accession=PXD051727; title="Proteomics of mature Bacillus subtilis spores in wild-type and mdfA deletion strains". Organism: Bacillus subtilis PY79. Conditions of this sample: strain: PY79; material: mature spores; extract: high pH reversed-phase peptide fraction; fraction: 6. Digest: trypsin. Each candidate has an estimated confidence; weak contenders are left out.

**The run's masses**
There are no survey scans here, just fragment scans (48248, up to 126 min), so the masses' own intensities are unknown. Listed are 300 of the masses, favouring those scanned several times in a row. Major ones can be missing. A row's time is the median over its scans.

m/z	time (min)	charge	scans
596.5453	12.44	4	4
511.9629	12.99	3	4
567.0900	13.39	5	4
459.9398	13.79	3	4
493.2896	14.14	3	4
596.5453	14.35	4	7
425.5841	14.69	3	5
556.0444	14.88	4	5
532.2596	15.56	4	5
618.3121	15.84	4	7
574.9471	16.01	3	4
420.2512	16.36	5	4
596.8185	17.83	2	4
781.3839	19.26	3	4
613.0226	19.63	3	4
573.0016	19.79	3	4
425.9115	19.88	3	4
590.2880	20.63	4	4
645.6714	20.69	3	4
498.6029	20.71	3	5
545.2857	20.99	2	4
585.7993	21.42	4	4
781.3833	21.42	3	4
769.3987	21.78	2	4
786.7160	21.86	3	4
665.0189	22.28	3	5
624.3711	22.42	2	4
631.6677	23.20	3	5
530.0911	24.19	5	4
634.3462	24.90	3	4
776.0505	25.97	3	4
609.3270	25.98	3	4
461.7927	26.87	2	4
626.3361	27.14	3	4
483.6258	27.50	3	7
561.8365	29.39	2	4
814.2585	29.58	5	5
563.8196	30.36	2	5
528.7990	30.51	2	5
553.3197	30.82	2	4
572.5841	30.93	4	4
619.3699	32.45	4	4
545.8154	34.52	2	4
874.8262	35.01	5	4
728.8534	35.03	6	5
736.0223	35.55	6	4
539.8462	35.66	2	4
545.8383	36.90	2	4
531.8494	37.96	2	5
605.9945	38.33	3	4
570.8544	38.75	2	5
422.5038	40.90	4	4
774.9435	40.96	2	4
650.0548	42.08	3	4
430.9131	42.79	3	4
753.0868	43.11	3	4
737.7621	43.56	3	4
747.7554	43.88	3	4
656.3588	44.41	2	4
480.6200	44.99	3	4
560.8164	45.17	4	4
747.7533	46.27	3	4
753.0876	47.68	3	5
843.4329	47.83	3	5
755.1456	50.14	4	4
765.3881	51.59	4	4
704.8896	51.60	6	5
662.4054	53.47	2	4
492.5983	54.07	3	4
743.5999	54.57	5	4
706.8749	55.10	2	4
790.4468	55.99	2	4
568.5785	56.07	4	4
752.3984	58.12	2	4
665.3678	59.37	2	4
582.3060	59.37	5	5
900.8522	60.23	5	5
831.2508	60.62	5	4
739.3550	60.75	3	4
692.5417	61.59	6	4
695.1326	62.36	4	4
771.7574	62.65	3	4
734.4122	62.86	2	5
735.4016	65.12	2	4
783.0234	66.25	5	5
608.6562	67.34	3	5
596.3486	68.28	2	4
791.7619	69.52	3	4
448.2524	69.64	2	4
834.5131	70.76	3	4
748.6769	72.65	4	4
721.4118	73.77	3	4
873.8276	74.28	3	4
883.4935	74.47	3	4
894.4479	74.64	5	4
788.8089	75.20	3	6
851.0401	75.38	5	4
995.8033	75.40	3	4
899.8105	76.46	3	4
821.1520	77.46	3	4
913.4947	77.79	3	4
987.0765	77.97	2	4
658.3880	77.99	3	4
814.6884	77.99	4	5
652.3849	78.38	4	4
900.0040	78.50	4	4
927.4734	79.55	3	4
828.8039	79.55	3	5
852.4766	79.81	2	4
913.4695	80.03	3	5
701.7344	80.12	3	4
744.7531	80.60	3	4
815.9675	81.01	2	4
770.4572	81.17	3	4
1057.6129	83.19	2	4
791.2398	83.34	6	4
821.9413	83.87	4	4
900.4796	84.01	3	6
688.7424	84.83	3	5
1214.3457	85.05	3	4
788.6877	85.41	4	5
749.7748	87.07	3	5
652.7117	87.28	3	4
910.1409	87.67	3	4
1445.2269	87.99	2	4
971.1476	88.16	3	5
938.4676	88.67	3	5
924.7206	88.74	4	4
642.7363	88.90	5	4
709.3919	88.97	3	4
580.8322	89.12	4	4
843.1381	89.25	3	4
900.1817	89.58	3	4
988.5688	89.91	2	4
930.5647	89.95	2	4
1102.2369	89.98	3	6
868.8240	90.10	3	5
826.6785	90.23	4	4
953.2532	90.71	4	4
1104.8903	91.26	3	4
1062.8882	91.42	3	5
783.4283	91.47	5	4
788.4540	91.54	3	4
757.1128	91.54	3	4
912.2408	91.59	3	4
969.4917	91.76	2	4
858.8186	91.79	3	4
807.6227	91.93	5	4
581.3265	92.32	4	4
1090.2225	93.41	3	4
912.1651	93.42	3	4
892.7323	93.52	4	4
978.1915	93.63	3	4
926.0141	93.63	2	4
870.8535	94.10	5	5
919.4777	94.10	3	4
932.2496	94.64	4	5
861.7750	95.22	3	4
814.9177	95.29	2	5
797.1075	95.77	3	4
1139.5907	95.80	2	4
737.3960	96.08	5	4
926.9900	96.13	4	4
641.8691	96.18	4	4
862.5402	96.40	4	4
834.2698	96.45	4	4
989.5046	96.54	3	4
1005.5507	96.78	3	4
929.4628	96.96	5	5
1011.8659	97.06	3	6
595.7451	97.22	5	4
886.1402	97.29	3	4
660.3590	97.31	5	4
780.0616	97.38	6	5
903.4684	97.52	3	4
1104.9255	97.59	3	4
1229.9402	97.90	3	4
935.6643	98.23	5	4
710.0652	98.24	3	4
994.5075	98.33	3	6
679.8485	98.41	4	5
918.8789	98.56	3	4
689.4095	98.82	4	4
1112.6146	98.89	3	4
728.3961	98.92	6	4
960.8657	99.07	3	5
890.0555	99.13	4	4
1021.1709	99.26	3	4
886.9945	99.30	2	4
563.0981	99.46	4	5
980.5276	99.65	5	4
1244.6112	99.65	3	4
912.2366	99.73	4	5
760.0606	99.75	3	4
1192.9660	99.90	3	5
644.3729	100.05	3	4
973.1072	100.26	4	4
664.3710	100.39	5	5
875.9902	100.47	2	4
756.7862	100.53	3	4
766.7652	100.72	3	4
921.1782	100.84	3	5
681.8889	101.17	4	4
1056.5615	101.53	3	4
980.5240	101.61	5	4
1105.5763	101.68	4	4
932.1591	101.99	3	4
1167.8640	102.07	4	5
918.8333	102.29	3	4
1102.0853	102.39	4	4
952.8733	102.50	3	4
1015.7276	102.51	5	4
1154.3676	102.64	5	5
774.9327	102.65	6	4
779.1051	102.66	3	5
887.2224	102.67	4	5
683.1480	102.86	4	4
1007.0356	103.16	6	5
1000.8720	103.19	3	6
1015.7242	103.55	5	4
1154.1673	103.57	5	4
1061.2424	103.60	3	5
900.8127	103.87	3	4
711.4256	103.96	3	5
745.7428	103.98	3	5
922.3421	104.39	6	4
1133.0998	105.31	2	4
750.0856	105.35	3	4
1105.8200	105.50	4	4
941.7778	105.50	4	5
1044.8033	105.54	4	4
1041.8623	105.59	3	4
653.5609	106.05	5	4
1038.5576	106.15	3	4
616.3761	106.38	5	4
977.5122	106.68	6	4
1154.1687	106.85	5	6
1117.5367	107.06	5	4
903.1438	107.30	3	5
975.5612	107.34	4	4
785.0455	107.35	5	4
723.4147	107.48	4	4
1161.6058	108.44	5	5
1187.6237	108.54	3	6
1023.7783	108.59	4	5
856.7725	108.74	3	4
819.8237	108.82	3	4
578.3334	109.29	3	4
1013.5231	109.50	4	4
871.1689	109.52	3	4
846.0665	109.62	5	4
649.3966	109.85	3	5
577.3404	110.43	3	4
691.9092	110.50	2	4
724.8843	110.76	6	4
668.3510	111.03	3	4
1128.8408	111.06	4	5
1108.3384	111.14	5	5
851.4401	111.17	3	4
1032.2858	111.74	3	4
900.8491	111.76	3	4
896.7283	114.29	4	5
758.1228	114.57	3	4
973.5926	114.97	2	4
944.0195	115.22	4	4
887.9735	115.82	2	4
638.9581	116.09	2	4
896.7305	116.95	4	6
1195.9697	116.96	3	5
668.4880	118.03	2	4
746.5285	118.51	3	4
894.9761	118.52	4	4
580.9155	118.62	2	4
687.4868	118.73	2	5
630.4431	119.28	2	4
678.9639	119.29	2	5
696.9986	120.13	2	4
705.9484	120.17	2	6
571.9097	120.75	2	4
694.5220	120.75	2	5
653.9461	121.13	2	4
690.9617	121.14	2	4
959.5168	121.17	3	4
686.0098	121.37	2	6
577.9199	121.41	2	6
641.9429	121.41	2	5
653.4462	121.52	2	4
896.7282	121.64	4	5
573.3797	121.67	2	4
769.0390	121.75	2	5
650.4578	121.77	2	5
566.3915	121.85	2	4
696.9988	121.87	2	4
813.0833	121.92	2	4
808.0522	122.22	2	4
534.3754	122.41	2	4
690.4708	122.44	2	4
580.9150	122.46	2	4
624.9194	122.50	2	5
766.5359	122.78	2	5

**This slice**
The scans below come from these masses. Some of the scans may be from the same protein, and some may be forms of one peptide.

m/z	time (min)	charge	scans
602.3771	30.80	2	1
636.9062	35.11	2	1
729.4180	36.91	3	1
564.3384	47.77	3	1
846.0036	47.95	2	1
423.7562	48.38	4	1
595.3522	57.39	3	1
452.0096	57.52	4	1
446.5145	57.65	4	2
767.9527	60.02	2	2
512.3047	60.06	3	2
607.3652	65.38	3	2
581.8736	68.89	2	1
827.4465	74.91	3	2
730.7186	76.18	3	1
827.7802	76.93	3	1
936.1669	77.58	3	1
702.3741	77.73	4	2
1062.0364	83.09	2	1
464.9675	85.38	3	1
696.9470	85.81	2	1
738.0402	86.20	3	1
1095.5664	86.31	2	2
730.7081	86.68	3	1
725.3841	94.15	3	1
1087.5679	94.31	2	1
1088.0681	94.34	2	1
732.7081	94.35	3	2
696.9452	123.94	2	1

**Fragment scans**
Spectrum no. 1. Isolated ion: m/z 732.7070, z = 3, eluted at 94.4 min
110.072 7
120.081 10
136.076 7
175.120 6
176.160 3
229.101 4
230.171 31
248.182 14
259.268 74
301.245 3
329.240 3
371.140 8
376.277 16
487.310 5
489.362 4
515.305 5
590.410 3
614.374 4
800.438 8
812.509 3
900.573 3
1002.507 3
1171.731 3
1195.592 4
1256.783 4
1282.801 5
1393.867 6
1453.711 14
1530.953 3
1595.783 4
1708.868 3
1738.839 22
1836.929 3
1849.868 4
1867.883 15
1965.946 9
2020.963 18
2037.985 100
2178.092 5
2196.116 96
Peak identities: none
Peptide: no peptide assigned

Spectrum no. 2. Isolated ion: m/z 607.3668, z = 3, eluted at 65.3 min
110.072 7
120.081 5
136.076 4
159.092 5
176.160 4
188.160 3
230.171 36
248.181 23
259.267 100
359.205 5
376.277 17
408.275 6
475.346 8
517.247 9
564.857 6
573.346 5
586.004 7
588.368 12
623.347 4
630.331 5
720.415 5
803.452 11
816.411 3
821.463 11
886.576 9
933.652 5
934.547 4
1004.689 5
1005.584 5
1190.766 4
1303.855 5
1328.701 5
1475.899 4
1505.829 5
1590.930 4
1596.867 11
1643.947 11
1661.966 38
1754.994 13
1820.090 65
Peak identities: y1 +K[+229.1629] = 376.28, y4 +SIK[+229.1629] = 933.65, y5 +A = 1004.69, y6 +W = 1190.77, y7 +L = 1303.86, y9 +GD = 1475.90, b3 +[+229.1629]-DGD = 517.25, b4 +L = 630.33, b5 +W = 816.41, prec = 1820.09, imm W = 159.09, cleaved tag = 230.17
Peptide: [+229.1629]-DGDLWASIK[+229.1629]K[+229.1629]
Posterior probability: 90%
Alternative assignments: none found
Protein: L-cystine-binding protein TcyA (tcyA, P42199)

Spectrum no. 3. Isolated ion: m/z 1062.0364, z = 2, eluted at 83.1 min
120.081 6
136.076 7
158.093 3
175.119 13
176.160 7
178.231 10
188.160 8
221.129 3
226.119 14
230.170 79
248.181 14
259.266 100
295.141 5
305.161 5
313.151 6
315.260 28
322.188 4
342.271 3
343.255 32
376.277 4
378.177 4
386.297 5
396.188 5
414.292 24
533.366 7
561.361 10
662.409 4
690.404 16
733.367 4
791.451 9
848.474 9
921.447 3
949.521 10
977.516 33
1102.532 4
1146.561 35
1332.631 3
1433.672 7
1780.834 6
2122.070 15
Peak identities: y1 +R = 175.12, y2 +F = 322.19, y5 +YFT = 733.37, y7 +ST = 921.45, y9 +PQ = 1146.56, y11 +GE = 1332.63, y12 +T = 1433.67, y15 +AFE = 1780.83, b1 +[+229.1629]-I = 343.26, b2 +A = 414.29, b3 +F = 561.36, b4 +E = 690.40, b5 +T = 791.45, b6 +G = 848.47, b7 +E = 977.52, y1-NH3 = 158.09, y2-NH3 = 305.16, a1 = 315.26, a2 = 386.30, a3 = 533.37, a4 = 662.41, a7 = 949.52, internal-PQ = 226.12, internal-PQS-H2O = 295.14, internal-PQS = 313.15, imm F = 120.08, imm Y = 136.08, cleaved tag = 230.17
Peptide: [+229.1629]-IAFETGEPQSTYFTFR
Posterior probability: 99%
Alternative assignments: none found
Protein: L-cystine-binding protein TcyA (tcyA, P42199)

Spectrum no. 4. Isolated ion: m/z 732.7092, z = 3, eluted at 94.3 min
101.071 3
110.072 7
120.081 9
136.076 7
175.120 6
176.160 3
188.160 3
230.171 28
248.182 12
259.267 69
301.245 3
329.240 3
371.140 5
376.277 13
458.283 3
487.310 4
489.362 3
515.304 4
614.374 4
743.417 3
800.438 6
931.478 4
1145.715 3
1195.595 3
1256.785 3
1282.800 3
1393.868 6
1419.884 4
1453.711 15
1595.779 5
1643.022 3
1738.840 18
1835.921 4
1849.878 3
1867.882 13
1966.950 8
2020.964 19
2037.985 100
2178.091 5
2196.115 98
Peak identities: none
Peptide: unidentified

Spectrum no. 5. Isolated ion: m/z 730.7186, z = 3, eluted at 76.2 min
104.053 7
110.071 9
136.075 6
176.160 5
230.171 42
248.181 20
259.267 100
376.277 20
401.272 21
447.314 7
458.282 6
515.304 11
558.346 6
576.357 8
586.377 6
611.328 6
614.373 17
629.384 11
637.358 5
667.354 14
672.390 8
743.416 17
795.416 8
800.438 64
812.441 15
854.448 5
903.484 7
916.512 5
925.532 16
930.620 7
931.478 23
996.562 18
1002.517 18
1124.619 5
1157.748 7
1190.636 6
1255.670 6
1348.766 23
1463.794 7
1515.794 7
Peak identities: b2 +[+229.1629]-VE = 458.28, b3 +G = 515.30, b4 +V = 614.37, b5 +E = 743.42, b6 +G = 800.44, b7 +M = 931.48, b8 +A = 1002.52, y7-CH4SO = 812.44, y9-CH4SO = 996.56, y10-CH4SO = 1124.62, a4 = 586.38, a7 = 903.48, imm M = 104.05, cleaved tag = 230.17
Peptide: [+229.1629]-VEGVEGMAQALQM[+15.9949]IQQGR
Posterior probability: 90%
Alternative assignments: none found
Protein: L-cystine-binding protein TcyA (tcyA, P42199)

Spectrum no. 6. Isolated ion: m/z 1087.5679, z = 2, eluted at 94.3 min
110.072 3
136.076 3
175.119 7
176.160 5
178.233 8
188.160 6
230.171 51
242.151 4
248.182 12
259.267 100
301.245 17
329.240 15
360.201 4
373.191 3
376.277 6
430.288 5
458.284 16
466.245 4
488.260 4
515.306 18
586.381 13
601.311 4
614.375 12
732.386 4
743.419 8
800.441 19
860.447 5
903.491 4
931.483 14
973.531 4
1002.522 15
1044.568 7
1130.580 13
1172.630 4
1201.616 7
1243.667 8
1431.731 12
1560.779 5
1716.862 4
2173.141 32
Relative to scan 5, the neutral mass is about 16.01 Da lighter. Recurring here: scan 5's b2, b3, b4, b5, b6, b7 and b8.
Peak identities: y1 +R = 175.12, y3 +QG = 360.20, y4 +Q = 488.26, y6 +MI = 732.39, y7 +Q = 860.45, y8 +L = 973.53, y9 +A = 1044.57, y10 +Q = 1172.63, y11 +A = 1243.67, y13 +GM = 1431.73, y14 +E = 1560.78, y16 +GV = 1716.86, b1 +[+229.1629]-V = 329.24, b2 +E = 458.28, b3 +G = 515.31, b4 +V = 614.38, b5 +E = 743.42, b6 +G = 800.44, b7 +M = 931.48, b8 +A = 1002.52, b9 +Q = 1130.58, b10 +A = 1201.62, a1 = 301.25, a2 = 430.29, a4 = 586.38, a7 = 903.49, internal-LQ = 242.15, internal-LQM = 373.19, cleaved tag = 230.17
Peptide: [+229.1629]-VEGVEGMAQALQMIQQGR
Posterior probability: 99%
Alternative assignments: none found
Protein: L-cystine-binding protein TcyA (tcyA, P42199)

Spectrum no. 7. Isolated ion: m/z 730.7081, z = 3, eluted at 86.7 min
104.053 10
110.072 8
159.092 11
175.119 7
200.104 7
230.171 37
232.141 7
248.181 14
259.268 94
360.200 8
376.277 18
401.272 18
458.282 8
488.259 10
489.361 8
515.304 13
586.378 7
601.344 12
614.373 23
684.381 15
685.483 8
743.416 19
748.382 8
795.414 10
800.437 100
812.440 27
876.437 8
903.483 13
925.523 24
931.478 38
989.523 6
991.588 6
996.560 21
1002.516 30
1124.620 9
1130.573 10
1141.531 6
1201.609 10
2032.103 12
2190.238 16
Same precursor as scan 5, but 10 min later. Recurring here: that scan's b2, b3, b4, b5, b6, b7 and b8.
Peak identities: y1 +R = 175.12, y2 +G = 232.14, y3 +Q = 360.20, y4 +Q = 488.26, y5 +I = 601.34, y6 +M[+15.9949] = 748.38, y7 +Q = 876.44, y8 +L = 989.52, b2 +[+229.1629]-VE = 458.28, b3 +G = 515.30, b4 +V = 614.37, b5 +E = 743.42, b6 +G = 800.44, b7 +M = 931.48, b8 +A = 1002.52, b9 +Q = 1130.57, b10 +A = 1201.61, y6-CH4SO = 684.38, y7-CH4SO = 812.44, y8-CH4SO = 925.52, y9-CH4SO = 996.56, y10-CH4SO = 1124.62, a4 = 586.38, a7 = 903.48, internal-AQ = 200.10, imm M = 104.05, cleaved tag = 230.17
Peptide: [+229.1629]-VEGVEGMAQALQM[+15.9949]IQQGR
Posterior probability: 90%
Alternative assignments: none found
Protein: L-cystine-binding protein TcyA (tcyA, P42199)

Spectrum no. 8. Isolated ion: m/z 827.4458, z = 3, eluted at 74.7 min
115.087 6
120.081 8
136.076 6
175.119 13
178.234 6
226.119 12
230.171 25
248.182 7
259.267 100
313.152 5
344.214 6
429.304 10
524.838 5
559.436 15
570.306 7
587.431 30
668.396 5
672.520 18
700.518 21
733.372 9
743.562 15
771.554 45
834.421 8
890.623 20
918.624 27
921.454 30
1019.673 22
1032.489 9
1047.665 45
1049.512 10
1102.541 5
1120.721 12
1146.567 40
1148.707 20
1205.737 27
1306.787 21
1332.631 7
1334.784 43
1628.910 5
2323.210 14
Against scan 3, the neutral mass is about 357.26 Da heavier. The peaks in common include scan 3's y1, y5, y7, y9 and y11. Shifted by that mass: scan 3's b1 to 700.52 (b2 here), b2 to 771.55 (b3 here), b3 to 918.62 (b4 here), b4 to 1047.67 (b5 here), b5 to 1148.71 (b6 here).
Peak identities: y1 +R = 175.12, y4 +FTF = 570.31, y5 +Y = 733.37, y6 +T = 834.42, y7 +S = 921.45, y8 +Q = 1049.51, y9 +P = 1146.57, y11 +GE = 1332.63, b1 +[+229.1629]-K[+229.1629] = 587.43, b2 +I = 700.52, b3 +A = 771.55, b4 +F = 918.62, b5 +E = 1047.67, b6 +T = 1148.71, b7 +G = 1205.74, b8 +E = 1334.78, y8-NH3 = 1032.49, b11-H2O = 1628.91, a1 = 559.44, a2 = 672.52, a3 = 743.56, a4 = 890.62, a5 = 1019.67, a6 = 1120.72, a8 = 1306.79, internal-PQ = 226.12, internal-PQS = 313.15, imm F = 120.08, imm Y = 136.08, cleaved tag = 230.17
Peptide: [+229.1629]-K[+229.1629]IAFETGEPQSTYFTFR
Posterior probability: 99%
Alternative assignments: none found
Protein: L-cystine-binding protein TcyA (tcyA, P42199)

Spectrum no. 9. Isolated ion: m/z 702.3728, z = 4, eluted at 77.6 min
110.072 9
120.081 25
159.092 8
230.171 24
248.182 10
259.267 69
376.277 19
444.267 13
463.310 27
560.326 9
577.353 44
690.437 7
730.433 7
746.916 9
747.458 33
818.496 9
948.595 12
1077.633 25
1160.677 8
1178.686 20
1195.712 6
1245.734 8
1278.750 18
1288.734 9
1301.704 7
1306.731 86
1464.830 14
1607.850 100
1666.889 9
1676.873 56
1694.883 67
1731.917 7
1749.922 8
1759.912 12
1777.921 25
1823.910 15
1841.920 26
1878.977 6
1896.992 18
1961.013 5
Peak identities: y1 +K[+229.1629] = 376.28, y2 +S = 463.31, y3 +N = 577.35, y4 +L = 690.44, y5 +G = 747.46, y6 +A = 818.50, b2 +[+229.1629]-VD = 444.27, b4 +FK[+229.1629] = 948.60, b5 +E = 1077.63, b6 +T = 1178.69, b8++ +QW = 746.92, b9 +D = 1607.85, b10 +S = 1694.88, b11 +M[+15.9949] = 1841.92, y3-NH3 = 560.33, y5-NH3 = 730.43, b6-H2O = 1160.68, b7-H2O = 1288.73, b10-H2O = 1676.87, b11-CH4SO = 1777.92, b11-H2O = 1823.91, a10 = 1666.89, imm F = 120.08, imm W = 159.09, cleaved tag = 230.17
Peptide: [+229.1629]-VDFK[+229.1629]ETQWDSM[+15.9949]FAGLNSK[+229.1629]
Posterior probability: 99%
Alternative assignments: none found
Protein: L-cystine-binding protein TcyA (tcyA, P42199)

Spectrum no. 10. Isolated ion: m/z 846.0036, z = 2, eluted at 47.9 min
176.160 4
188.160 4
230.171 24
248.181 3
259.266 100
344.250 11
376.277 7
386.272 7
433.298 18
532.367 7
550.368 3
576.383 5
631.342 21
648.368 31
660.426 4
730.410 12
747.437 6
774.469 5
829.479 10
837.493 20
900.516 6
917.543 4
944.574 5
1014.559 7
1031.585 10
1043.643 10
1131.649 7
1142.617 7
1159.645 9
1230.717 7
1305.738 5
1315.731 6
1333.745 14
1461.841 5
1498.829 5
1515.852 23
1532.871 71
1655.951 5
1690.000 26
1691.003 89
Peak identities: y1 +K[+229.1629] = 376.28, y2 +G = 433.30, y3 +V = 532.37, y4 +Q = 660.43, y5 +N = 774.47, y7 +VA = 944.57, y8 +V = 1043.64, y10 +FD = 1305.74, b1 +[+229.1629]-R = 386.27, b3 +FD = 648.37, b4 +V = 747.44, b6 +VA = 917.54, b7 +N = 1031.59, b8 +Q = 1159.65, b10 +VG = 1315.73, b3-NH3 = 631.34, b4-NH3 = 730.41, b5-NH3 = 829.48, b6-NH3 = 900.52, b7-NH3 = 1014.56, b8-NH3 = 1142.62, a8 = 1131.65, prec-NH3++ = 837.49, prec = 1691.00, cleaved tag = 230.17
Peptide: [+229.1629]-RFDVVANQVGK[+229.1629]
Posterior probability: 99%
Alternative assignments: none found
Protein: L-cystine-binding protein TcyA (tcyA, P42199)

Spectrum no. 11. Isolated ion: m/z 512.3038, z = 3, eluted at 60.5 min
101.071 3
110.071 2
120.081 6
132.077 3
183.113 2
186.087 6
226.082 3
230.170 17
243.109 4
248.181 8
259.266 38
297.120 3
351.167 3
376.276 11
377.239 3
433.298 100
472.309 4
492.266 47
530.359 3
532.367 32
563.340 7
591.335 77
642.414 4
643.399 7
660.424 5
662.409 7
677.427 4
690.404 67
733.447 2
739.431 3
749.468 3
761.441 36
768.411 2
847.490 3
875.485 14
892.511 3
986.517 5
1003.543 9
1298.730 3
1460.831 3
Against scan 10, this peptide measures about 156.10 Da lighter. The peaks in common include scan 10's y1, y2, y3 and y4. Shifted by that mass: scan 10's b3 to 492.27 (b2 here), b4 to 591.34 (b3 here), b6 to 761.44 (b5 here), b7 to 875.49 (b6 here), b8 to 1003.54 (b7 here).
Peak identities: y1 +K[+229.1629] = 376.28, y2 +G = 433.30, y3 +V = 532.37, y4 +Q = 660.42, b1 +[+229.1629]-F = 377.24, b2 +D = 492.27, b3 +V = 591.34, b4 +V = 690.40, b5 +A = 761.44, b6 +N = 875.49, b7 +Q = 1003.54, y4-H2O = 642.41, y4-NH3 = 643.40, b7-NH3 = 986.52, a3 = 563.34, a4 = 662.41, a5 = 733.45, a6 = 847.49, internal-AN = 186.09, internal-NQ = 243.11, imm Q = 101.07, imm F = 120.08, cleaved tag = 230.17
Peptide: [+229.1629]-FDVVANQVGK[+229.1629]
Posterior probability: 99%
Alternative assignments: none found
Protein: L-cystine-binding protein TcyA (tcyA, P42199)

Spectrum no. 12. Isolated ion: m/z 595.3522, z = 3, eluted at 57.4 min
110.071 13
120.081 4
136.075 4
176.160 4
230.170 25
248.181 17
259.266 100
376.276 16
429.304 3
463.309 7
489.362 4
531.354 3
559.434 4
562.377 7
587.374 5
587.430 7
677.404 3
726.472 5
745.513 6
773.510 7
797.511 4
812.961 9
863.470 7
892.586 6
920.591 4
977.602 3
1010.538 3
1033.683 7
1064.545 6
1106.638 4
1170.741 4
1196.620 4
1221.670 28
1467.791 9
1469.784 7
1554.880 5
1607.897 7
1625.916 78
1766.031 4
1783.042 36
Peak identities: y1 +K[+229.1629] = 376.28, y2 +S = 463.31, y3 +V = 562.38, y4 +D = 677.40, y6 +GE = 863.47, y7 +F = 1010.54, y8 +W = 1196.62, b1 +[+229.1629]-K[+229.1629] = 587.43, b2 +W = 773.51, b4 +FG = 977.60, b5 +E = 1106.64, b6 +D = 1221.67, a1 = 559.43, a2 = 745.51, a3 = 892.59, prec = 1783.04, imm F = 120.08, cleaved tag = 230.17
Peptide: [+229.1629]-K[+229.1629]WFGEDVSK[+229.1629] picked at isotope +1
Posterior probability: 99%
Alternative assignments: none found
Protein: L-cystine-binding protein TcyA (tcyA, P42199)

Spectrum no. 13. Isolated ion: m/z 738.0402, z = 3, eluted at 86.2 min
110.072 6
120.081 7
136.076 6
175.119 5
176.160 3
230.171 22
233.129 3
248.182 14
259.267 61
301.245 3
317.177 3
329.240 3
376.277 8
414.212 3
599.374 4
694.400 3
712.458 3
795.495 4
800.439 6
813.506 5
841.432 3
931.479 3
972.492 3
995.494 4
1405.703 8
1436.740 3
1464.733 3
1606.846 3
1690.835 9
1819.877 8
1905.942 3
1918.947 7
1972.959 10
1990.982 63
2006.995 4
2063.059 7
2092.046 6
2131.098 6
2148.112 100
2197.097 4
Peak identities: none
Peptide: none found

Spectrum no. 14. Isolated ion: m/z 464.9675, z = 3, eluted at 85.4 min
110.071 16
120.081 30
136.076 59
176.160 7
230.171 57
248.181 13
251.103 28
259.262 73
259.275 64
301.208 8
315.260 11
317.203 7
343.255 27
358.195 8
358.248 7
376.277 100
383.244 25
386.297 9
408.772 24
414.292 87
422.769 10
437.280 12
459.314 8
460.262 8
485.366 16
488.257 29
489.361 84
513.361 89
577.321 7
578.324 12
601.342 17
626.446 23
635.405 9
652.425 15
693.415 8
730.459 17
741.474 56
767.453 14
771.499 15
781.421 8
Peak identities: y1 +K[+229.1629] = 376.28, y2 +L = 489.36, y3 +Y = 652.43, y4 +N[+0.9840] = 767.45, b1 +[+229.1629]-L = 343.26, b2 +A = 414.29, b3 +V = 513.36, b4 +L = 626.45, b5 +N[+0.9840] = 741.47, y3-NH3 = 635.41, a1 = 315.26, a2 = 386.30, a3 = 485.37, imm Y = 136.08, cleaved tag = 230.17
Peptide: [+229.1629]-LAVLN[+0.9840]YLK[+229.1629]
Posterior probability: 99%
Alternative assignments: none found
Protein: L-cystine-binding protein TcyA (tcyA, P42199)

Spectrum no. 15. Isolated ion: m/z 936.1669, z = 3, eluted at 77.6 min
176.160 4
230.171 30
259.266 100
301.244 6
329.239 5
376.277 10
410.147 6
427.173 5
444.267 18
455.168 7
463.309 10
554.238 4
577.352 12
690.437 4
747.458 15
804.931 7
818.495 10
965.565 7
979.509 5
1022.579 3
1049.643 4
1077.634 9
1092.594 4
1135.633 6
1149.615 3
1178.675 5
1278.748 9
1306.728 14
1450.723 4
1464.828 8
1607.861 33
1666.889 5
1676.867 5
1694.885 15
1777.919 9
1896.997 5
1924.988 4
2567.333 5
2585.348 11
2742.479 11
Same neutral mass as scan 9, at another charge and at about the same time. The peaks in common include scan 9's b9, b10, y1, y2, y3, y4, y5 and y6.
Peak identities: y1 +K[+229.1629] = 376.28, y2 +S = 463.31, y3 +N = 577.35, y4 +L = 690.44, y5 +G = 747.46, y6 +A = 818.50, y7 +F = 965.57, b1 +[+229.1629]-V = 329.24, b2 +D = 444.27, b5 +FK[+229.1629]E = 1077.63, b6 +T = 1178.68, b9 +QWD = 1607.86, b10 +S = 1694.89, y9-CH4SO = 1135.63, b10-H2O = 1676.87, b11-CH4SO = 1777.92, b12-CH4SO = 1924.99, a1 = 301.24, a5 = 1049.64, a10 = 1666.89, cleaved tag = 230.17
Peptide: [+229.1629]-VDFK[+229.1629]ETQWDSM[+15.9949]FAGLNSK[+229.1629]
Posterior probability: 90%
Alternative assignments: none found
Protein: L-cystine-binding protein TcyA (tcyA, P42199)

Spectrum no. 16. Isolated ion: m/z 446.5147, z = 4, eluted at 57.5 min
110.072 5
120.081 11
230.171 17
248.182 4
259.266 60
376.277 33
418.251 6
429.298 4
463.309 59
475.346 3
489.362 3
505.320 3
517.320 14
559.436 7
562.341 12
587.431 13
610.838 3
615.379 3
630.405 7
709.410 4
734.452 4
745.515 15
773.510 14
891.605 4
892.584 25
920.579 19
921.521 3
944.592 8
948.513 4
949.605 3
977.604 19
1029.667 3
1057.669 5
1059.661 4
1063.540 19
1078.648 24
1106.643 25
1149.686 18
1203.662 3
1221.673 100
Peak identities: y1 +K[+229.1629] = 376.28, y2 +S = 463.31, b1 +[+229.1629]-K[+229.1629] = 587.43, b2 +W = 773.51, b3 +F = 920.58, b4 +G = 977.60, b5 +E = 1106.64, b6 +D = 1221.67, b6-H2O = 1203.66, a1 = 559.44, a2 = 745.52, a3 = 892.58, a4 = 949.61, a5 = 1078.65, imm F = 120.08, cleaved tag = 230.17
Peptide: [+229.1629]-K[+229.1629]WFGEDVSK[+229.1629]
Posterior probability: 99%
Alternative assignments: none found
Protein: L-cystine-binding protein TcyA (tcyA, P42199)
Likely also present: [+229.1629]-TSVIFGEK[+229.1629] (3+), giving b2 = 418.25, y2 = 505.32, b3 = 517.32, y3 = 562.34, b4 = 630.41, y4 = 709.41

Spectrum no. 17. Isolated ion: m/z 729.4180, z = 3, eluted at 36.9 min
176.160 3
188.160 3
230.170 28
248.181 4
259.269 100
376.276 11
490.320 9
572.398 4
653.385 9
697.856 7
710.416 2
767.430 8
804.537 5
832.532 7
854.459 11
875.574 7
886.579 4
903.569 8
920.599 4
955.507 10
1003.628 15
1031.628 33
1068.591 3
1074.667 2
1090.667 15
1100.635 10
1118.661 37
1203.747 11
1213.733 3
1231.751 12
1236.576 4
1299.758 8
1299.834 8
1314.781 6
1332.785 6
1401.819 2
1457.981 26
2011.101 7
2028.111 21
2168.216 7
Peak identities: y1 +K[+229.1629] = 376.28, y2 +N = 490.32, y3 +Y = 653.39, y4 +N = 767.43, y5 +S = 854.46, y6 +T = 955.51, y7 +L = 1068.59, b4 = 832.53, b5 +A = 903.57, b6 +Q = 1031.63, b7 +S = 1118.66, b8 +L = 1231.75, b9 +T = 1332.79, b10++ +S = 710.42, b8-H2O = 1213.73, b9-H2O = 1314.78, b10-H2O = 1401.82, a4 = 804.54, a5 = 875.57, a6 = 1003.63, a7 = 1090.67, a8 = 1203.75, cleaved tag = 230.17
Peptide: [+229.1629]-GK[+229.1629]TSAQSLTSNYNK[+229.1629]
Posterior probability: 99%
Alternative assignments: none found
Protein: L-cystine-binding protein TcyA (tcyA, P42199)

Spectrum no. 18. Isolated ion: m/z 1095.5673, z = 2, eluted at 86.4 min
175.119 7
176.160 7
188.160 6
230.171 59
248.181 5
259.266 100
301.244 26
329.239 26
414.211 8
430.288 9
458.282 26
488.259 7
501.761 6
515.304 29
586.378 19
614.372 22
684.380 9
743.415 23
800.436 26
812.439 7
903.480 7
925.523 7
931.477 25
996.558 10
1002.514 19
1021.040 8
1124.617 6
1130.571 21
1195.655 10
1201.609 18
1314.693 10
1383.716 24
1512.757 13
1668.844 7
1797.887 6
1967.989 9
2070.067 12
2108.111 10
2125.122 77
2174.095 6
Same neutral mass as scan 5, at another charge, but 10 min later. Shared peaks include scan 5's b2, b3, b4, b5, b6, b7 and b8.
Peak identities: y1 +R = 175.12, y4 +QQG = 488.26, b1 +[+229.1629]-V = 329.24, b2 +E = 458.28, b3 +G = 515.30, b4 +V = 614.37, b5 +E = 743.42, b6 +G = 800.44, b7 +M = 931.48, b8 +A = 1002.51, b9 +Q = 1130.57, b10 +A = 1201.61, b11 +L = 1314.69, y6-CH4SO = 684.38, y7-CH4SO = 812.44, y8-CH4SO = 925.52, y9-CH4SO = 996.56, y10-CH4SO = 1124.62, y11-CH4SO = 1195.66, y13-CH4SO = 1383.72, y14-CH4SO = 1512.76, y16-CH4SO = 1668.84, y17-CH4SO = 1797.89, a1 = 301.24, a2 = 430.29, a4 = 586.38, a7 = 903.48, cleaved tag = 230.17
Peptide: [+229.1629]-VEGVEGMAQALQM[+15.9949]IQQGR
Posterior probability: 99%
Alternative assignments: none found
Protein: L-cystine-binding protein TcyA (tcyA, P42199)

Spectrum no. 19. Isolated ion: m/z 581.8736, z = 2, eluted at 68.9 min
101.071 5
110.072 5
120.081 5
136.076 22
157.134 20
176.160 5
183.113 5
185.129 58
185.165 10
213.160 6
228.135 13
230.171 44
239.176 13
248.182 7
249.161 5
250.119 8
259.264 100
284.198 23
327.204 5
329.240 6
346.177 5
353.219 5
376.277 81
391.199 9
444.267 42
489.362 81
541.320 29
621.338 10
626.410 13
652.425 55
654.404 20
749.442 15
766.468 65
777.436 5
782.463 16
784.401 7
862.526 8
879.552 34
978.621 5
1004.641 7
Against scan 14, this peptide measures about 230.15 Da lighter. The peaks in common include scan 14's y1, y2 and y3.
Peak identities: y1 +K[+229.1629] = 376.28, y2 +L = 489.36, y3 +Y = 652.43, y4 +N = 766.47, y5 +L = 879.55, y6 +V = 978.62, b2 +LA = 185.13, b3 +V = 284.20, y4-NH3 = 749.44, y5-NH3 = 862.53, a2 = 157.13, internal-VL-CO = 185.17, internal-VL = 213.16, internal-LN = 228.14, internal-VLN = 327.20, internal-LNY = 391.20, imm Y = 136.08, cleaved tag = 230.17
Peptide: LAVLNYLK[+229.1629]
Posterior probability: 99%
Alternative assignments: none found
Protein: L-cystine-binding protein TcyA (tcyA, P42199)

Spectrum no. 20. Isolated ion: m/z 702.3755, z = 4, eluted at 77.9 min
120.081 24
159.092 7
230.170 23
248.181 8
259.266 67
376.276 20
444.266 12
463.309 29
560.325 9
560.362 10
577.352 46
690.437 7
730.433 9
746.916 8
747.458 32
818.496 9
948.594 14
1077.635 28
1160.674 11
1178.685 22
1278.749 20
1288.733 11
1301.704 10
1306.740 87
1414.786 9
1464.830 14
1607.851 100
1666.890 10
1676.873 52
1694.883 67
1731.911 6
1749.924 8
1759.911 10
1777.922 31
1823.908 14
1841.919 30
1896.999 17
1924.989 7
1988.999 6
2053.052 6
The same neutral mass as scan 15, at another charge and at about the same time. The peaks in common include that scan's b9, b10, y1, y2, y3, y4, y5 and y6.
Peak identities: y1 +K[+229.1629] = 376.28, y2 +S = 463.31, y3 +N = 577.35, y4 +L = 690.44, y5 +G = 747.46, y6 +A = 818.50, b2 +[+229.1629]-VD = 444.27, b4 +FK[+229.1629] = 948.59, b5 +E = 1077.64, b6 +T = 1178.69, b7 +Q = 1306.74, b8++ +W = 746.92, b9 +D = 1607.85, b10 +S = 1694.88, b11 +M[+15.9949] = 1841.92, b12 +F = 1989.00, y3-NH3 = 560.33, y5-NH3 = 730.43, b6-H2O = 1160.67, b7-H2O = 1288.73, b10-H2O = 1676.87, b11-CH4SO = 1777.92, b11-H2O = 1823.91, b12-CH4SO = 1924.99, b14-CH4SO = 2053.05, a7 = 1278.75, a10 = 1666.89, imm F = 120.08, imm W = 159.09, cleaved tag = 230.17
Peptide: [+229.1629]-VDFK[+229.1629]ETQWDSM[+15.9949]FAGLNSK[+229.1629]
Posterior probability: 99%
Alternative assignments: none found
Protein: L-cystine-binding protein TcyA (tcyA, P42199)

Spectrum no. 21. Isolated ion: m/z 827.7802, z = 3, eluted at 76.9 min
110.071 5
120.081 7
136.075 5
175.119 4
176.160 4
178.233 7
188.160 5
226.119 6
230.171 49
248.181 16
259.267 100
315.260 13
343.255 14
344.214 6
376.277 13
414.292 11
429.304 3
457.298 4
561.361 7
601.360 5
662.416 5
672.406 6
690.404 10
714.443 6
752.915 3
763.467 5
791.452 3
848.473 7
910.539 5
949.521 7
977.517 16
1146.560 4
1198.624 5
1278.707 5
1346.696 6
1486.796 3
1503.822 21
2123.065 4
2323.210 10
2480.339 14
Peak identities: y1 +K[+229.1629] = 376.28, y8 = 1278.71, y10 +PQ = 1503.82, b1 +[+229.1629]-I = 343.26, b2 +A = 414.29, b3 +F = 561.36, b4 +E = 690.40, b5 +T = 791.45, b6 +G = 848.47, b7 +E = 977.52, y3-NH3 = 662.42, y4-NH3 = 763.47, y5-NH3 = 910.54, y10-NH3 = 1486.80, a1 = 315.26, a7 = 949.52, prec = 2480.34, imm F = 120.08, imm Y = 136.08, cleaved tag = 230.17
Peptide: [+229.1629]-IAFETGEPQSTYFTFRK[+229.1629] picked at isotope +1
Posterior probability: 99%
Alternative assignments: none found
Protein: L-cystine-binding protein TcyA (tcyA, P42199)

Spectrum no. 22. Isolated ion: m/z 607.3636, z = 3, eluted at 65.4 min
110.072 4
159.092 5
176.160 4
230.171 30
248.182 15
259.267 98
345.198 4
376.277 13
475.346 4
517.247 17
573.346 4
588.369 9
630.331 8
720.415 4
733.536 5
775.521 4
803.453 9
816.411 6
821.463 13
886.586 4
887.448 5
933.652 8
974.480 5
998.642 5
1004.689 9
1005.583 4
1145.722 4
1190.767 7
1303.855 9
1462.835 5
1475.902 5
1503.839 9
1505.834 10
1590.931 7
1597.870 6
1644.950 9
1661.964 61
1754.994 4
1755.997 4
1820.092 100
The same precursor as scan 2 and at about the same time. The peaks in common include scan 2's b4, b5, y1, y4, y5, y6, y7 and y9.
Peak identities: y1 +K[+229.1629] = 376.28, y2 +K[+229.1629] = 733.54, y4 +SI = 933.65, y5 +A = 1004.69, y6 +W = 1190.77, y7 +L = 1303.86, y9 +GD = 1475.90, b1 +[+229.1629]-D = 345.20, b3 +GD = 517.25, b4 +L = 630.33, b5 +W = 816.41, b6 +A = 887.45, b7 +S = 974.48, prec = 1820.09, imm W = 159.09, cleaved tag = 230.17
Peptide: [+229.1629]-DGDLWASIK[+229.1629]K[+229.1629]
Posterior probability: 90%
Alternative assignments: none found
Protein: L-cystine-binding protein TcyA (tcyA, P42199)

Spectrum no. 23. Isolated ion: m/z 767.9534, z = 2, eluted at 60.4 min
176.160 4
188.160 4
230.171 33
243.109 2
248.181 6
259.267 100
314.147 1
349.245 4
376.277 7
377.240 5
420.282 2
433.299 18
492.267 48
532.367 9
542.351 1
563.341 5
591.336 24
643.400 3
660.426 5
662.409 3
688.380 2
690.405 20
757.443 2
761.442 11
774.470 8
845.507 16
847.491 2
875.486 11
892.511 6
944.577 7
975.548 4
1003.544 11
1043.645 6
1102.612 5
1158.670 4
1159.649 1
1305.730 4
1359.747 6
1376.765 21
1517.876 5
The same neutral mass as scan 11, at another charge and at about the same time. The peaks in common include that scan's b4, b5, b6, b7, y1, y2, y3 and y4.
Peak identities: y1 +K[+229.1629] = 376.28, y2 +G = 433.30, y3 +V = 532.37, y4 +Q = 660.43, y5 +N = 774.47, y6 +A = 845.51, y7 +V = 944.58, y8 +V = 1043.65, y9 +D = 1158.67, b1 +[+229.1629]-F = 377.24, b2 +D = 492.27, b3 +V = 591.34, b4 +V = 690.41, b5 +A = 761.44, b6 +N = 875.49, b7 +Q = 1003.54, b8 +V = 1102.61, y4-NH3 = 643.40, y5-NH3 = 757.44, a1 = 349.25, a3 = 563.34, a4 = 662.41, a6 = 847.49, a7 = 975.55, internal-NQ = 243.11, internal-ANQ = 314.15, cleaved tag = 230.17
Peptide: [+229.1629]-FDVVANQVGK[+229.1629]
Posterior probability: 99%
Alternative assignments: none found
Protein: L-cystine-binding protein TcyA (tcyA, P42199)

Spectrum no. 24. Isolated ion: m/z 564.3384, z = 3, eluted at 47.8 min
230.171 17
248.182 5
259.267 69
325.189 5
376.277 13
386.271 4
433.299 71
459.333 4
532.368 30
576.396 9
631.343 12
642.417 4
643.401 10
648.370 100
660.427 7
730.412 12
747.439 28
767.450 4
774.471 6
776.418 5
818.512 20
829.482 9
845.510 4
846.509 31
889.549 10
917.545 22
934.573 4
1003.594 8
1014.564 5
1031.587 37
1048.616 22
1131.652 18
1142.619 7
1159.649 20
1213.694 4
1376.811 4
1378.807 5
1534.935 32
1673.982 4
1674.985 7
The same neutral mass as scan 10, in a different charge state and at about the same time. Shared peaks include that scan's b6, b7, b8, y1, y2, y3, y4 and y5.
Peak identities: y1 +K[+229.1629] = 376.28, y2 +G = 433.30, y3 +V = 532.37, y4 +Q = 660.43, y5 +N = 774.47, y6 +A = 845.51, b1 +[+229.1629]-R = 386.27, b3 +FD = 648.37, b4 +V = 747.44, b5 +V = 846.51, b6 +A = 917.55, b7 +N = 1031.59, b8 +Q = 1159.65, y4-H2O = 642.42, y4-NH3 = 643.40, b3-NH3 = 631.34, b4-NH3 = 730.41, b5-NH3 = 829.48, b7-NH3 = 1014.56, b8-NH3 = 1142.62, a5 = 818.51, a6 = 889.55, a7 = 1003.59, a8 = 1131.65, cleaved tag = 230.17
Peptide: [+229.1629]-RFDVVANQVGK[+229.1629]
Posterior probability: 99%
Alternative assignments: none found
Protein: L-cystine-binding protein TcyA (tcyA, P42199)

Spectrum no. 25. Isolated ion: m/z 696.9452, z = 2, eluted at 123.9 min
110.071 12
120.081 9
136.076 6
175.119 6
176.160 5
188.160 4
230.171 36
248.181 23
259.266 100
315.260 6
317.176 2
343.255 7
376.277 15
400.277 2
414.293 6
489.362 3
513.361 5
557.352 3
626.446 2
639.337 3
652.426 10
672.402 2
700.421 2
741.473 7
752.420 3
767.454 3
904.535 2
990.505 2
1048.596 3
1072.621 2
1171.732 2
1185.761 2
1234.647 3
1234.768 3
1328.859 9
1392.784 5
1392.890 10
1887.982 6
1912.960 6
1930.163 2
Same neutral mass as scan 14, in a different charge state, but 39 min later. Recurring here: scan 14's b2, b3, b4, b5, y1, y2, y3 and y4.
Peak identities: y1 +K[+229.1629] = 376.28, y2 +L = 489.36, y3 +Y = 652.43, y4 +N[+0.9840] = 767.45, b1 +[+229.1629]-L = 343.26, b2 +A = 414.29, b3 +V = 513.36, b4 +L = 626.45, b5 +N[+0.9840] = 741.47, b6 +Y = 904.54, a1 = 315.26, prec = 1392.89, imm Y = 136.08, cleaved tag = 230.17
Peptide: [+229.1629]-LAVLN[+0.9840]YLK[+229.1629]
Posterior probability: 99%
Alternative assignments: none found
Protein: L-cystine-binding protein TcyA (tcyA, P42199)

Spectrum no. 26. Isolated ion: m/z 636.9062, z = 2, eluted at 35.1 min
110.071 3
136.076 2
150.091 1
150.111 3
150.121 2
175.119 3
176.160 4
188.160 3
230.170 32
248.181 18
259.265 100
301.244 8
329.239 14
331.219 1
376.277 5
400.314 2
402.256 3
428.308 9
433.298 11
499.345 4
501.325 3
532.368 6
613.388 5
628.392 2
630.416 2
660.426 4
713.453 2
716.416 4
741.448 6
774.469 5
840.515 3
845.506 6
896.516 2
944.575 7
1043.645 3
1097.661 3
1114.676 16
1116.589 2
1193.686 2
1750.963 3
Relative to scan 11, this peptide measures about 262.09 Da lighter. Recurring here: scan 11's y1, y2, y3 and y4. Shifted by that mass: that scan's b3 to 329.24 (b1 here), b4 to 428.31 (b2 here), b5 to 499.35 (b3 here), b6 to 613.39 (b4 here), b7 to 741.45 (b5 here).
Peak identities: y1 +K[+229.1629] = 376.28, y2 +G = 433.30, y3 +V = 532.37, y4 +Q = 660.43, y5 +N = 774.47, y6 +A = 845.51, y7 +V = 944.58, b1 +[+229.1629]-V = 329.24, b2 +V = 428.31, b3 +A = 499.35, b4 +N = 613.39, b5 +Q = 741.45, b6 +V = 840.52, a1 = 301.24, a2 = 400.31, a5 = 713.45, prec-NH3++ = 628.39, cleaved tag = 230.17
Peptide: [+229.1629]-VVANQVGK[+229.1629]
Posterior probability: 99%
Alternative assignments: none found
Protein: L-cystine-binding protein TcyA (tcyA, P42199)

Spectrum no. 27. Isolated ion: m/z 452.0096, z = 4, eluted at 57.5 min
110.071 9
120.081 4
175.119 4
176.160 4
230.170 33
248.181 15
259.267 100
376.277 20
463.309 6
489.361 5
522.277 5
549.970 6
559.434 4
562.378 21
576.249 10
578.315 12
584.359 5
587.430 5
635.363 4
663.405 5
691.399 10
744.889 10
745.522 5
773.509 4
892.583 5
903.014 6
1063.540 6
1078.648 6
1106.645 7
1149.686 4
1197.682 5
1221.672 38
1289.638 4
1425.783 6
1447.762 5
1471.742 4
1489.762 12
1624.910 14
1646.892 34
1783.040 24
Against scan 16, the neutral mass is about 21.98 Da heavier. Shared peaks include scan 16's b1, b2, b5, y1 and y2.
Peak identities: y1 +K[+229.1629] = 376.28, y2 +S = 463.31, y3 +V = 562.38, b1 +[+229.1629]-K[+229.1629] = 587.43, b2 +W = 773.51, b5 +FGE = 1106.65, a1 = 559.43, a3 = 892.58, a5 = 1078.65, prec++ = 903.01, imm F = 120.08, cleaved tag = 230.17
Peptide: [+229.1629]-K[+229.1629]WFGEDVSK[+229.1629], carrying a sodium ion in place of a proton (+21.982 Da) at an undetermined site
Posterior probability: 90%
Alternative assignments: none found
Protein: L-cystine-binding protein TcyA (tcyA, P42199)

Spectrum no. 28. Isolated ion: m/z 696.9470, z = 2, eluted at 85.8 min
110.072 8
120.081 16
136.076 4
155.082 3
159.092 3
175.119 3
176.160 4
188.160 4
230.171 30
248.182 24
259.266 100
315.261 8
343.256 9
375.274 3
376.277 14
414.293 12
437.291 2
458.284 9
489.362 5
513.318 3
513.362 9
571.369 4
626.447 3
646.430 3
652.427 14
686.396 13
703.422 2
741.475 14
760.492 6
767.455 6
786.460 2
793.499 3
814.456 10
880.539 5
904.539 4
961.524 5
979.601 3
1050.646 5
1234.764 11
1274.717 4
Same neutral mass as scan 14, in a different charge state and at about the same time. Recurring here: that scan's b2, b3, b4, b5, y1, y2, y3 and y4.
Peak identities: y1 +K[+229.1629] = 376.28, y2 +L = 489.36, y3 +Y = 652.43, y4 +N[+0.9840] = 767.46, y5 +L = 880.54, y6 +V = 979.60, y7 +A = 1050.65, b1 +[+229.1629]-L = 343.26, b2 +A = 414.29, b3 +V = 513.36, b4 +L = 626.45, b5 +N[+0.9840] = 741.48, b6 +Y = 904.54, a1 = 315.26, imm Y = 136.08, cleaved tag = 230.17
Peptide: [+229.1629]-LAVLN[+0.9840]YLK[+229.1629]
Posterior probability: 99%
Alternative assignments: none found
Protein: L-cystine-binding protein TcyA (tcyA, P42199)

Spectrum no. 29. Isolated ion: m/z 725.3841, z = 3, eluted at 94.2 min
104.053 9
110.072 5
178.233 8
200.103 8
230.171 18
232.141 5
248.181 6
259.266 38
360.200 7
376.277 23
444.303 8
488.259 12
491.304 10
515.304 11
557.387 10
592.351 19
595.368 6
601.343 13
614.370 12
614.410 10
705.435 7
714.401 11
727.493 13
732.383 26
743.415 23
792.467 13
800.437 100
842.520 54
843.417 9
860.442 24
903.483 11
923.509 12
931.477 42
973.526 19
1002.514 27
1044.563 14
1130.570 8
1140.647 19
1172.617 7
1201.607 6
Same neutral mass as scan 6, at another charge and at about the same time. The peaks in common include scan 6's b10, y3, y4, y6, y7, y8, y9 and y10.
Peak identities: y2 +GR = 232.14, y3 +Q = 360.20, y4 +Q = 488.26, y5 +I = 601.34, y6 +M = 732.38, y7 +Q = 860.44, y8 +L = 973.53, y9 +A = 1044.56, y10 +Q = 1172.62, b3 +[+229.1629]-VEG = 515.30, b4 +V = 614.37, b5 +E = 743.42, b6 +G = 800.44, b7 +M = 931.48, b8 +A = 1002.51, b9 +Q = 1130.57, b10 +A = 1201.61, y7-NH3 = 843.42, a7 = 903.48, internal-AQ = 200.10, imm M = 104.05, cleaved tag = 230.17
Peptide: [+229.1629]-VEGVEGMAQALQMIQQGR
Posterior probability: 90%
Alternative assignments: none found
Protein: L-cystine-binding protein TcyA (tcyA, P42199)
Likely also present: [+229.1629]-TIIGIDPGSGIMSLTDK[+229.1629] (3+), giving y1 = 376.28, b2 = 444.30, y2 = 491.30, b3 = 557.39, y3 = 592.35, b4 = 614.41, y4 = 705.44, b5 = 727.49, y5 = 792.47, b6 = 842.52, y6 = 923.51, b10 = 1140.65

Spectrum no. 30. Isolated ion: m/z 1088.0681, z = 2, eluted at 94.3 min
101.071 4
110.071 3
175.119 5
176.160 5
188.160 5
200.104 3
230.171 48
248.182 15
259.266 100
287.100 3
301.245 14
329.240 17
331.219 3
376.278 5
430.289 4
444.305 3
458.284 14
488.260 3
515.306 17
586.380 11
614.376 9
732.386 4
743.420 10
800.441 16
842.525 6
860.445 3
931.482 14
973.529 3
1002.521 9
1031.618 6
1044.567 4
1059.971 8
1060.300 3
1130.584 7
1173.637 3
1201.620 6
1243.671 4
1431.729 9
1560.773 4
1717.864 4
Peak identities: y1 +R = 175.12, y4 +QQG = 488.26, y6 +MI = 732.39, y7 +Q = 860.45, y8 +L = 973.53, y9 +A = 1044.57, y11 +AQ = 1243.67, y13 +GM = 1431.73, y14 +E = 1560.77, b1 +[+229.1629]-V = 329.24, b2 +E = 458.28, b3 +G = 515.31, b4 +V = 614.38, b5 +E = 743.42, b6 +G = 800.44, b7 +M = 931.48, b8 +A = 1002.52, b9 +Q = 1130.58, b10 +A = 1201.62, a1 = 301.25, a2 = 430.29, a4 = 586.38, internal-AQ = 200.10, imm Q = 101.07, cleaved tag = 230.17
Peptide: [+229.1629]-VEGVEGMAQALQMIQQGR picked at isotope +1
Posterior probability: 99%
Alternative assignments: none found
Protein: L-cystine-binding protein TcyA (tcyA, P42199)

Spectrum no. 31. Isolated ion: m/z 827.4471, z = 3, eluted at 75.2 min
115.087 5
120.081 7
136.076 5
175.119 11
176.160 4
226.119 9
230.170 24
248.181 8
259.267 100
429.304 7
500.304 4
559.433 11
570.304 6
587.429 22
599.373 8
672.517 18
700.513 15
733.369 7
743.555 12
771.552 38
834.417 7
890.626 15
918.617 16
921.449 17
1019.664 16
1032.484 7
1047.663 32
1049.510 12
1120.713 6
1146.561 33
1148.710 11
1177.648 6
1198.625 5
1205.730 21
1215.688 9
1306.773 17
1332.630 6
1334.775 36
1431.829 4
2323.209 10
The same precursor as scan 8. The peaks in common include that scan's y1, y4, y5, y6, y7, y8, y9 and y11.
Peak identities: y1 +R = 175.12, y4 +FTF = 570.30, y5 +Y = 733.37, y6 +T = 834.42, y7 +S = 921.45, y8 +Q = 1049.51, y9 +P = 1146.56, y11 +GE = 1332.63, b1 +[+229.1629]-K[+229.1629] = 587.43, b2 +I = 700.51, b3 +A = 771.55, b4 +F = 918.62, b5 +E = 1047.66, b6 +T = 1148.71, b7 +G = 1205.73, b8 +E = 1334.78, b9 +P = 1431.83, y8-NH3 = 1032.48, a1 = 559.43, a2 = 672.52, a3 = 743.56, a4 = 890.63, a5 = 1019.66, a6 = 1120.71, a8 = 1306.77, internal-PQ = 226.12, imm F = 120.08, imm Y = 136.08, cleaved tag = 230.17
Peptide: [+229.1629]-K[+229.1629]IAFETGEPQSTYFTFR
Posterior probability: 99%
Alternative assignments: none found
Protein: L-cystine-binding protein TcyA (tcyA, P42199)

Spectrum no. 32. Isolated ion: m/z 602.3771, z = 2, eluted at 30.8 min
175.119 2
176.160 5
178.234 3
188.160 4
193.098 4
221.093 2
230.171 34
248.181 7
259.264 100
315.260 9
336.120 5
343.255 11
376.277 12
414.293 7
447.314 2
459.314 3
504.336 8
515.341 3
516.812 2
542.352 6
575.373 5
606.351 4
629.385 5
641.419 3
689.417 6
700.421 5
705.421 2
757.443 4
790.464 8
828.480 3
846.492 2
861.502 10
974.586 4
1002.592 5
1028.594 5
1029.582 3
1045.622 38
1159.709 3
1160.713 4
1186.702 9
Peak identities: y1 +K[+229.1629] = 376.28, y2 +A = 447.31, y3 +G = 504.34, y4 +A = 575.37, y5 +N = 689.42, y6 +T = 790.46, y7 +A = 861.50, b1 +[+229.1629]-L = 343.26, b2 +A = 414.29, b3 +T = 515.34, b4 +N = 629.39, b5 +A = 700.42, b6 +G = 757.44, b7 +A = 828.48, a1 = 315.26, cleaved tag = 230.17
Peptide: [+229.1629]-LATNAGAK[+229.1629]
Posterior probability: 99%
Alternative assignments: none found
Protein: L-cystine-binding protein TcyA (tcyA, P42199)

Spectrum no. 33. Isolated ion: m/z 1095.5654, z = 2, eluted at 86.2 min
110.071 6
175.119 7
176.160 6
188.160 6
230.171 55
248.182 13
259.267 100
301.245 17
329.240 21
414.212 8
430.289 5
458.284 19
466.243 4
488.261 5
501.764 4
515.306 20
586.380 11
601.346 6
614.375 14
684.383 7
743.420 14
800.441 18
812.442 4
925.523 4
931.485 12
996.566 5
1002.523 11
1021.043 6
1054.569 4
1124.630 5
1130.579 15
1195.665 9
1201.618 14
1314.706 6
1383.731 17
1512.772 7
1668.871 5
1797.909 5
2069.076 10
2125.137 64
Same precursor as scan 18 and at about the same time. The peaks in common include that scan's b6, b7, b8, b9, b10, b11, y1 and y4.
Peak identities: y1 +R = 175.12, y4 +QQG = 488.26, y5 +I = 601.35, b1 +[+229.1629]-V = 329.24, b2 +E = 458.28, b3 +G = 515.31, b4 +V = 614.38, b5 +E = 743.42, b6 +G = 800.44, b7 +M = 931.49, b8 +A = 1002.52, b9 +Q = 1130.58, b10 +A = 1201.62, b11 +L = 1314.71, y6-CH4SO = 684.38, y7-CH4SO = 812.44, y8-CH4SO = 925.52, y9-CH4SO = 996.57, y10-CH4SO = 1124.63, y11-CH4SO = 1195.67, y13-CH4SO = 1383.73, y14-CH4SO = 1512.77, y16-CH4SO = 1668.87, y17-CH4SO = 1797.91, a1 = 301.25, a2 = 430.29, a4 = 586.38, cleaved tag = 230.17
Peptide: [+229.1629]-VEGVEGMAQALQM[+15.9949]IQQGR
Posterior probability: 99%
Alternative assignments: none found
Protein: L-cystine-binding protein TcyA (tcyA, P42199)

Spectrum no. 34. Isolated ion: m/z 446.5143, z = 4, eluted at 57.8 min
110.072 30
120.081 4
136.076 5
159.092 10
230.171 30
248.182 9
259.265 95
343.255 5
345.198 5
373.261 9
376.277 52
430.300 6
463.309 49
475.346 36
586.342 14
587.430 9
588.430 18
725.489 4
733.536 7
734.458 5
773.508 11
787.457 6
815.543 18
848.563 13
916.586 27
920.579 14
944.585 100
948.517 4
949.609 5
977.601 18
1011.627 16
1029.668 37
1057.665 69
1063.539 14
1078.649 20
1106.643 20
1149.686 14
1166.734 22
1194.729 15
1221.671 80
Same precursor as scan 16 and at about the same time. Shared peaks include that scan's b1, b2, b3, b4, b5, b6, y1 and y2.
Peak identities: y1 +K[+229.1629] = 376.28, y2 +S = 463.31, b1 +[+229.1629]-K[+229.1629] = 587.43, b2 +W = 773.51, b3 +F = 920.58, b4 +G = 977.60, b5 +E = 1106.64, b6 +D = 1221.67, a4 = 949.61, a5 = 1078.65, imm F = 120.08, imm W = 159.09, cleaved tag = 230.17
Peptide: [+229.1629]-K[+229.1629]WFGEDVSK[+229.1629]
Posterior probability: 99%
Alternative assignments: none found
Protein: L-cystine-binding protein TcyA (tcyA, P42199)

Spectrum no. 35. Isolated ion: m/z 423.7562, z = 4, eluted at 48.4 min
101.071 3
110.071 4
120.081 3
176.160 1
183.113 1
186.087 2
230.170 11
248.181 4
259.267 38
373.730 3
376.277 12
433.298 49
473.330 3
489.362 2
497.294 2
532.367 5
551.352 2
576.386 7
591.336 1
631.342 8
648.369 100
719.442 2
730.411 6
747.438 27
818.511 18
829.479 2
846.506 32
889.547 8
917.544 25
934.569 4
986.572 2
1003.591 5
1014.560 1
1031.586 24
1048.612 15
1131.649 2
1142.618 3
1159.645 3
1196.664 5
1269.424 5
Peak identities: y1 +K[+229.1629] = 376.28, y2 +G = 433.30, y3 +V = 532.37, b3 +[+229.1629]-RFD = 648.37, b4 +V = 747.44, b5 +V = 846.51, b6 +A = 917.54, b7 +N = 1031.59, b8 +Q = 1159.65, b3-NH3 = 631.34, b4-NH3 = 730.41, b5-NH3 = 829.48, b7-NH3 = 1014.56, b8-NH3 = 1142.62, a4 = 719.44, a5 = 818.51, a6 = 889.55, a7 = 1003.59, a8 = 1131.65, internal-AN = 186.09, imm Q = 101.07, imm F = 120.08, cleaved tag = 230.17
Peptide: [+229.1629]-RFDVVANQVGK[+229.1629] picked at isotope +1
Posterior probability: 99%
Alternative assignments: none found
Protein: L-cystine-binding protein TcyA (tcyA, P42199)

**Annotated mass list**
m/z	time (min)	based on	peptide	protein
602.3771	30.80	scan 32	[+229.1629]-LATNAGAK[+229.1629]	tcyA
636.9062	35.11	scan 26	[+229.1629]-VVANQVGK[+229.1629]	tcyA
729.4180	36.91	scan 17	[+229.1629]-GK[+229.1629]TSAQSLTSNYNK[+229.1629]	tcyA
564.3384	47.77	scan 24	[+229.1629]-RFDVVANQVGK[+229.1629]	tcyA
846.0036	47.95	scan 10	[+229.1629]-RFDVVANQVGK[+229.1629]	tcyA
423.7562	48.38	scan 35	[+229.1629]-RFDVVANQVGK[+229.1629] picked at isotope +1	tcyA
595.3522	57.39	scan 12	[+229.1629]-K[+229.1629]WFGEDVSK[+229.1629] picked at isotope +1	tcyA
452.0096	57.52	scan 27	[+229.1629]-K[+229.1629]WFGEDVSK[+229.1629] + a sodium ion in place of a proton (+21.982 Da) (site open)	tcyA
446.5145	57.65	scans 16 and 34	[+229.1629]-K[+229.1629]WFGEDVSK[+229.1629]	tcyA
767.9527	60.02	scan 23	[+229.1629]-FDVVANQVGK[+229.1629]	tcyA
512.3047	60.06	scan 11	[+229.1629]-FDVVANQVGK[+229.1629]	tcyA
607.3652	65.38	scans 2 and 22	[+229.1629]-DGDLWASIK[+229.1629]K[+229.1629]	tcyA
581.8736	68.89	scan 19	LAVLNYLK[+229.1629]	tcyA
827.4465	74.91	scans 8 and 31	[+229.1629]-K[+229.1629]IAFETGEPQSTYFTFR	tcyA
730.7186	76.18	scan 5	[+229.1629]-VEGVEGMAQALQM[+15.9949]IQQGR	tcyA
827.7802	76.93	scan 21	[+229.1629]-IAFETGEPQSTYFTFRK[+229.1629] picked at isotope +1	tcyA
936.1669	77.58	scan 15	[+229.1629]-VDFK[+229.1629]ETQWDSM[+15.9949]FAGLNSK[+229.1629]	tcyA
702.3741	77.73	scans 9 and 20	[+229.1629]-VDFK[+229.1629]ETQWDSM[+15.9949]FAGLNSK[+229.1629]	tcyA
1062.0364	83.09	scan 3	[+229.1629]-IAFETGEPQSTYFTFR	tcyA
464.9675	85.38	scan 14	[+229.1629]-LAVLN[+0.9840]YLK[+229.1629]	tcyA
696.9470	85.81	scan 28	[+229.1629]-LAVLN[+0.9840]YLK[+229.1629]	tcyA
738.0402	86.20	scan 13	unlabelled	-
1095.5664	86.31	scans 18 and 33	[+229.1629]-VEGVEGMAQALQM[+15.9949]IQQGR	tcyA
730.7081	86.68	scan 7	[+229.1629]-VEGVEGMAQALQM[+15.9949]IQQGR	tcyA
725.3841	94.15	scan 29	[+229.1629]-VEGVEGMAQALQMIQQGR	tcyA
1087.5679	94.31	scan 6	[+229.1629]-VEGVEGMAQALQMIQQGR	tcyA
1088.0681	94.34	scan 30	[+229.1629]-VEGVEGMAQALQMIQQGR picked at isotope +1	tcyA
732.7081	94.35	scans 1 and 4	unlabelled	-
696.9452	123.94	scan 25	[+229.1629]-LAVLN[+0.9840]YLK[+229.1629]	tcyA

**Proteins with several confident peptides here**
- Scans 2, 3, 5, 6, 7, 8, 9, 10, 11, 12, 14, 15, 16, 17, 18, 19, 20, 21, 22, 23, 24, 25, 26, 27, 28, 29, 30, 31, 32, 33, 34 and 35: 13 peptides of L-cystine-binding protein TcyA (tcyA, P42199). These scans cover residues 34-43, 87-115, 152-191, 200-207, 215-232 and 260-268 of its 268 residues.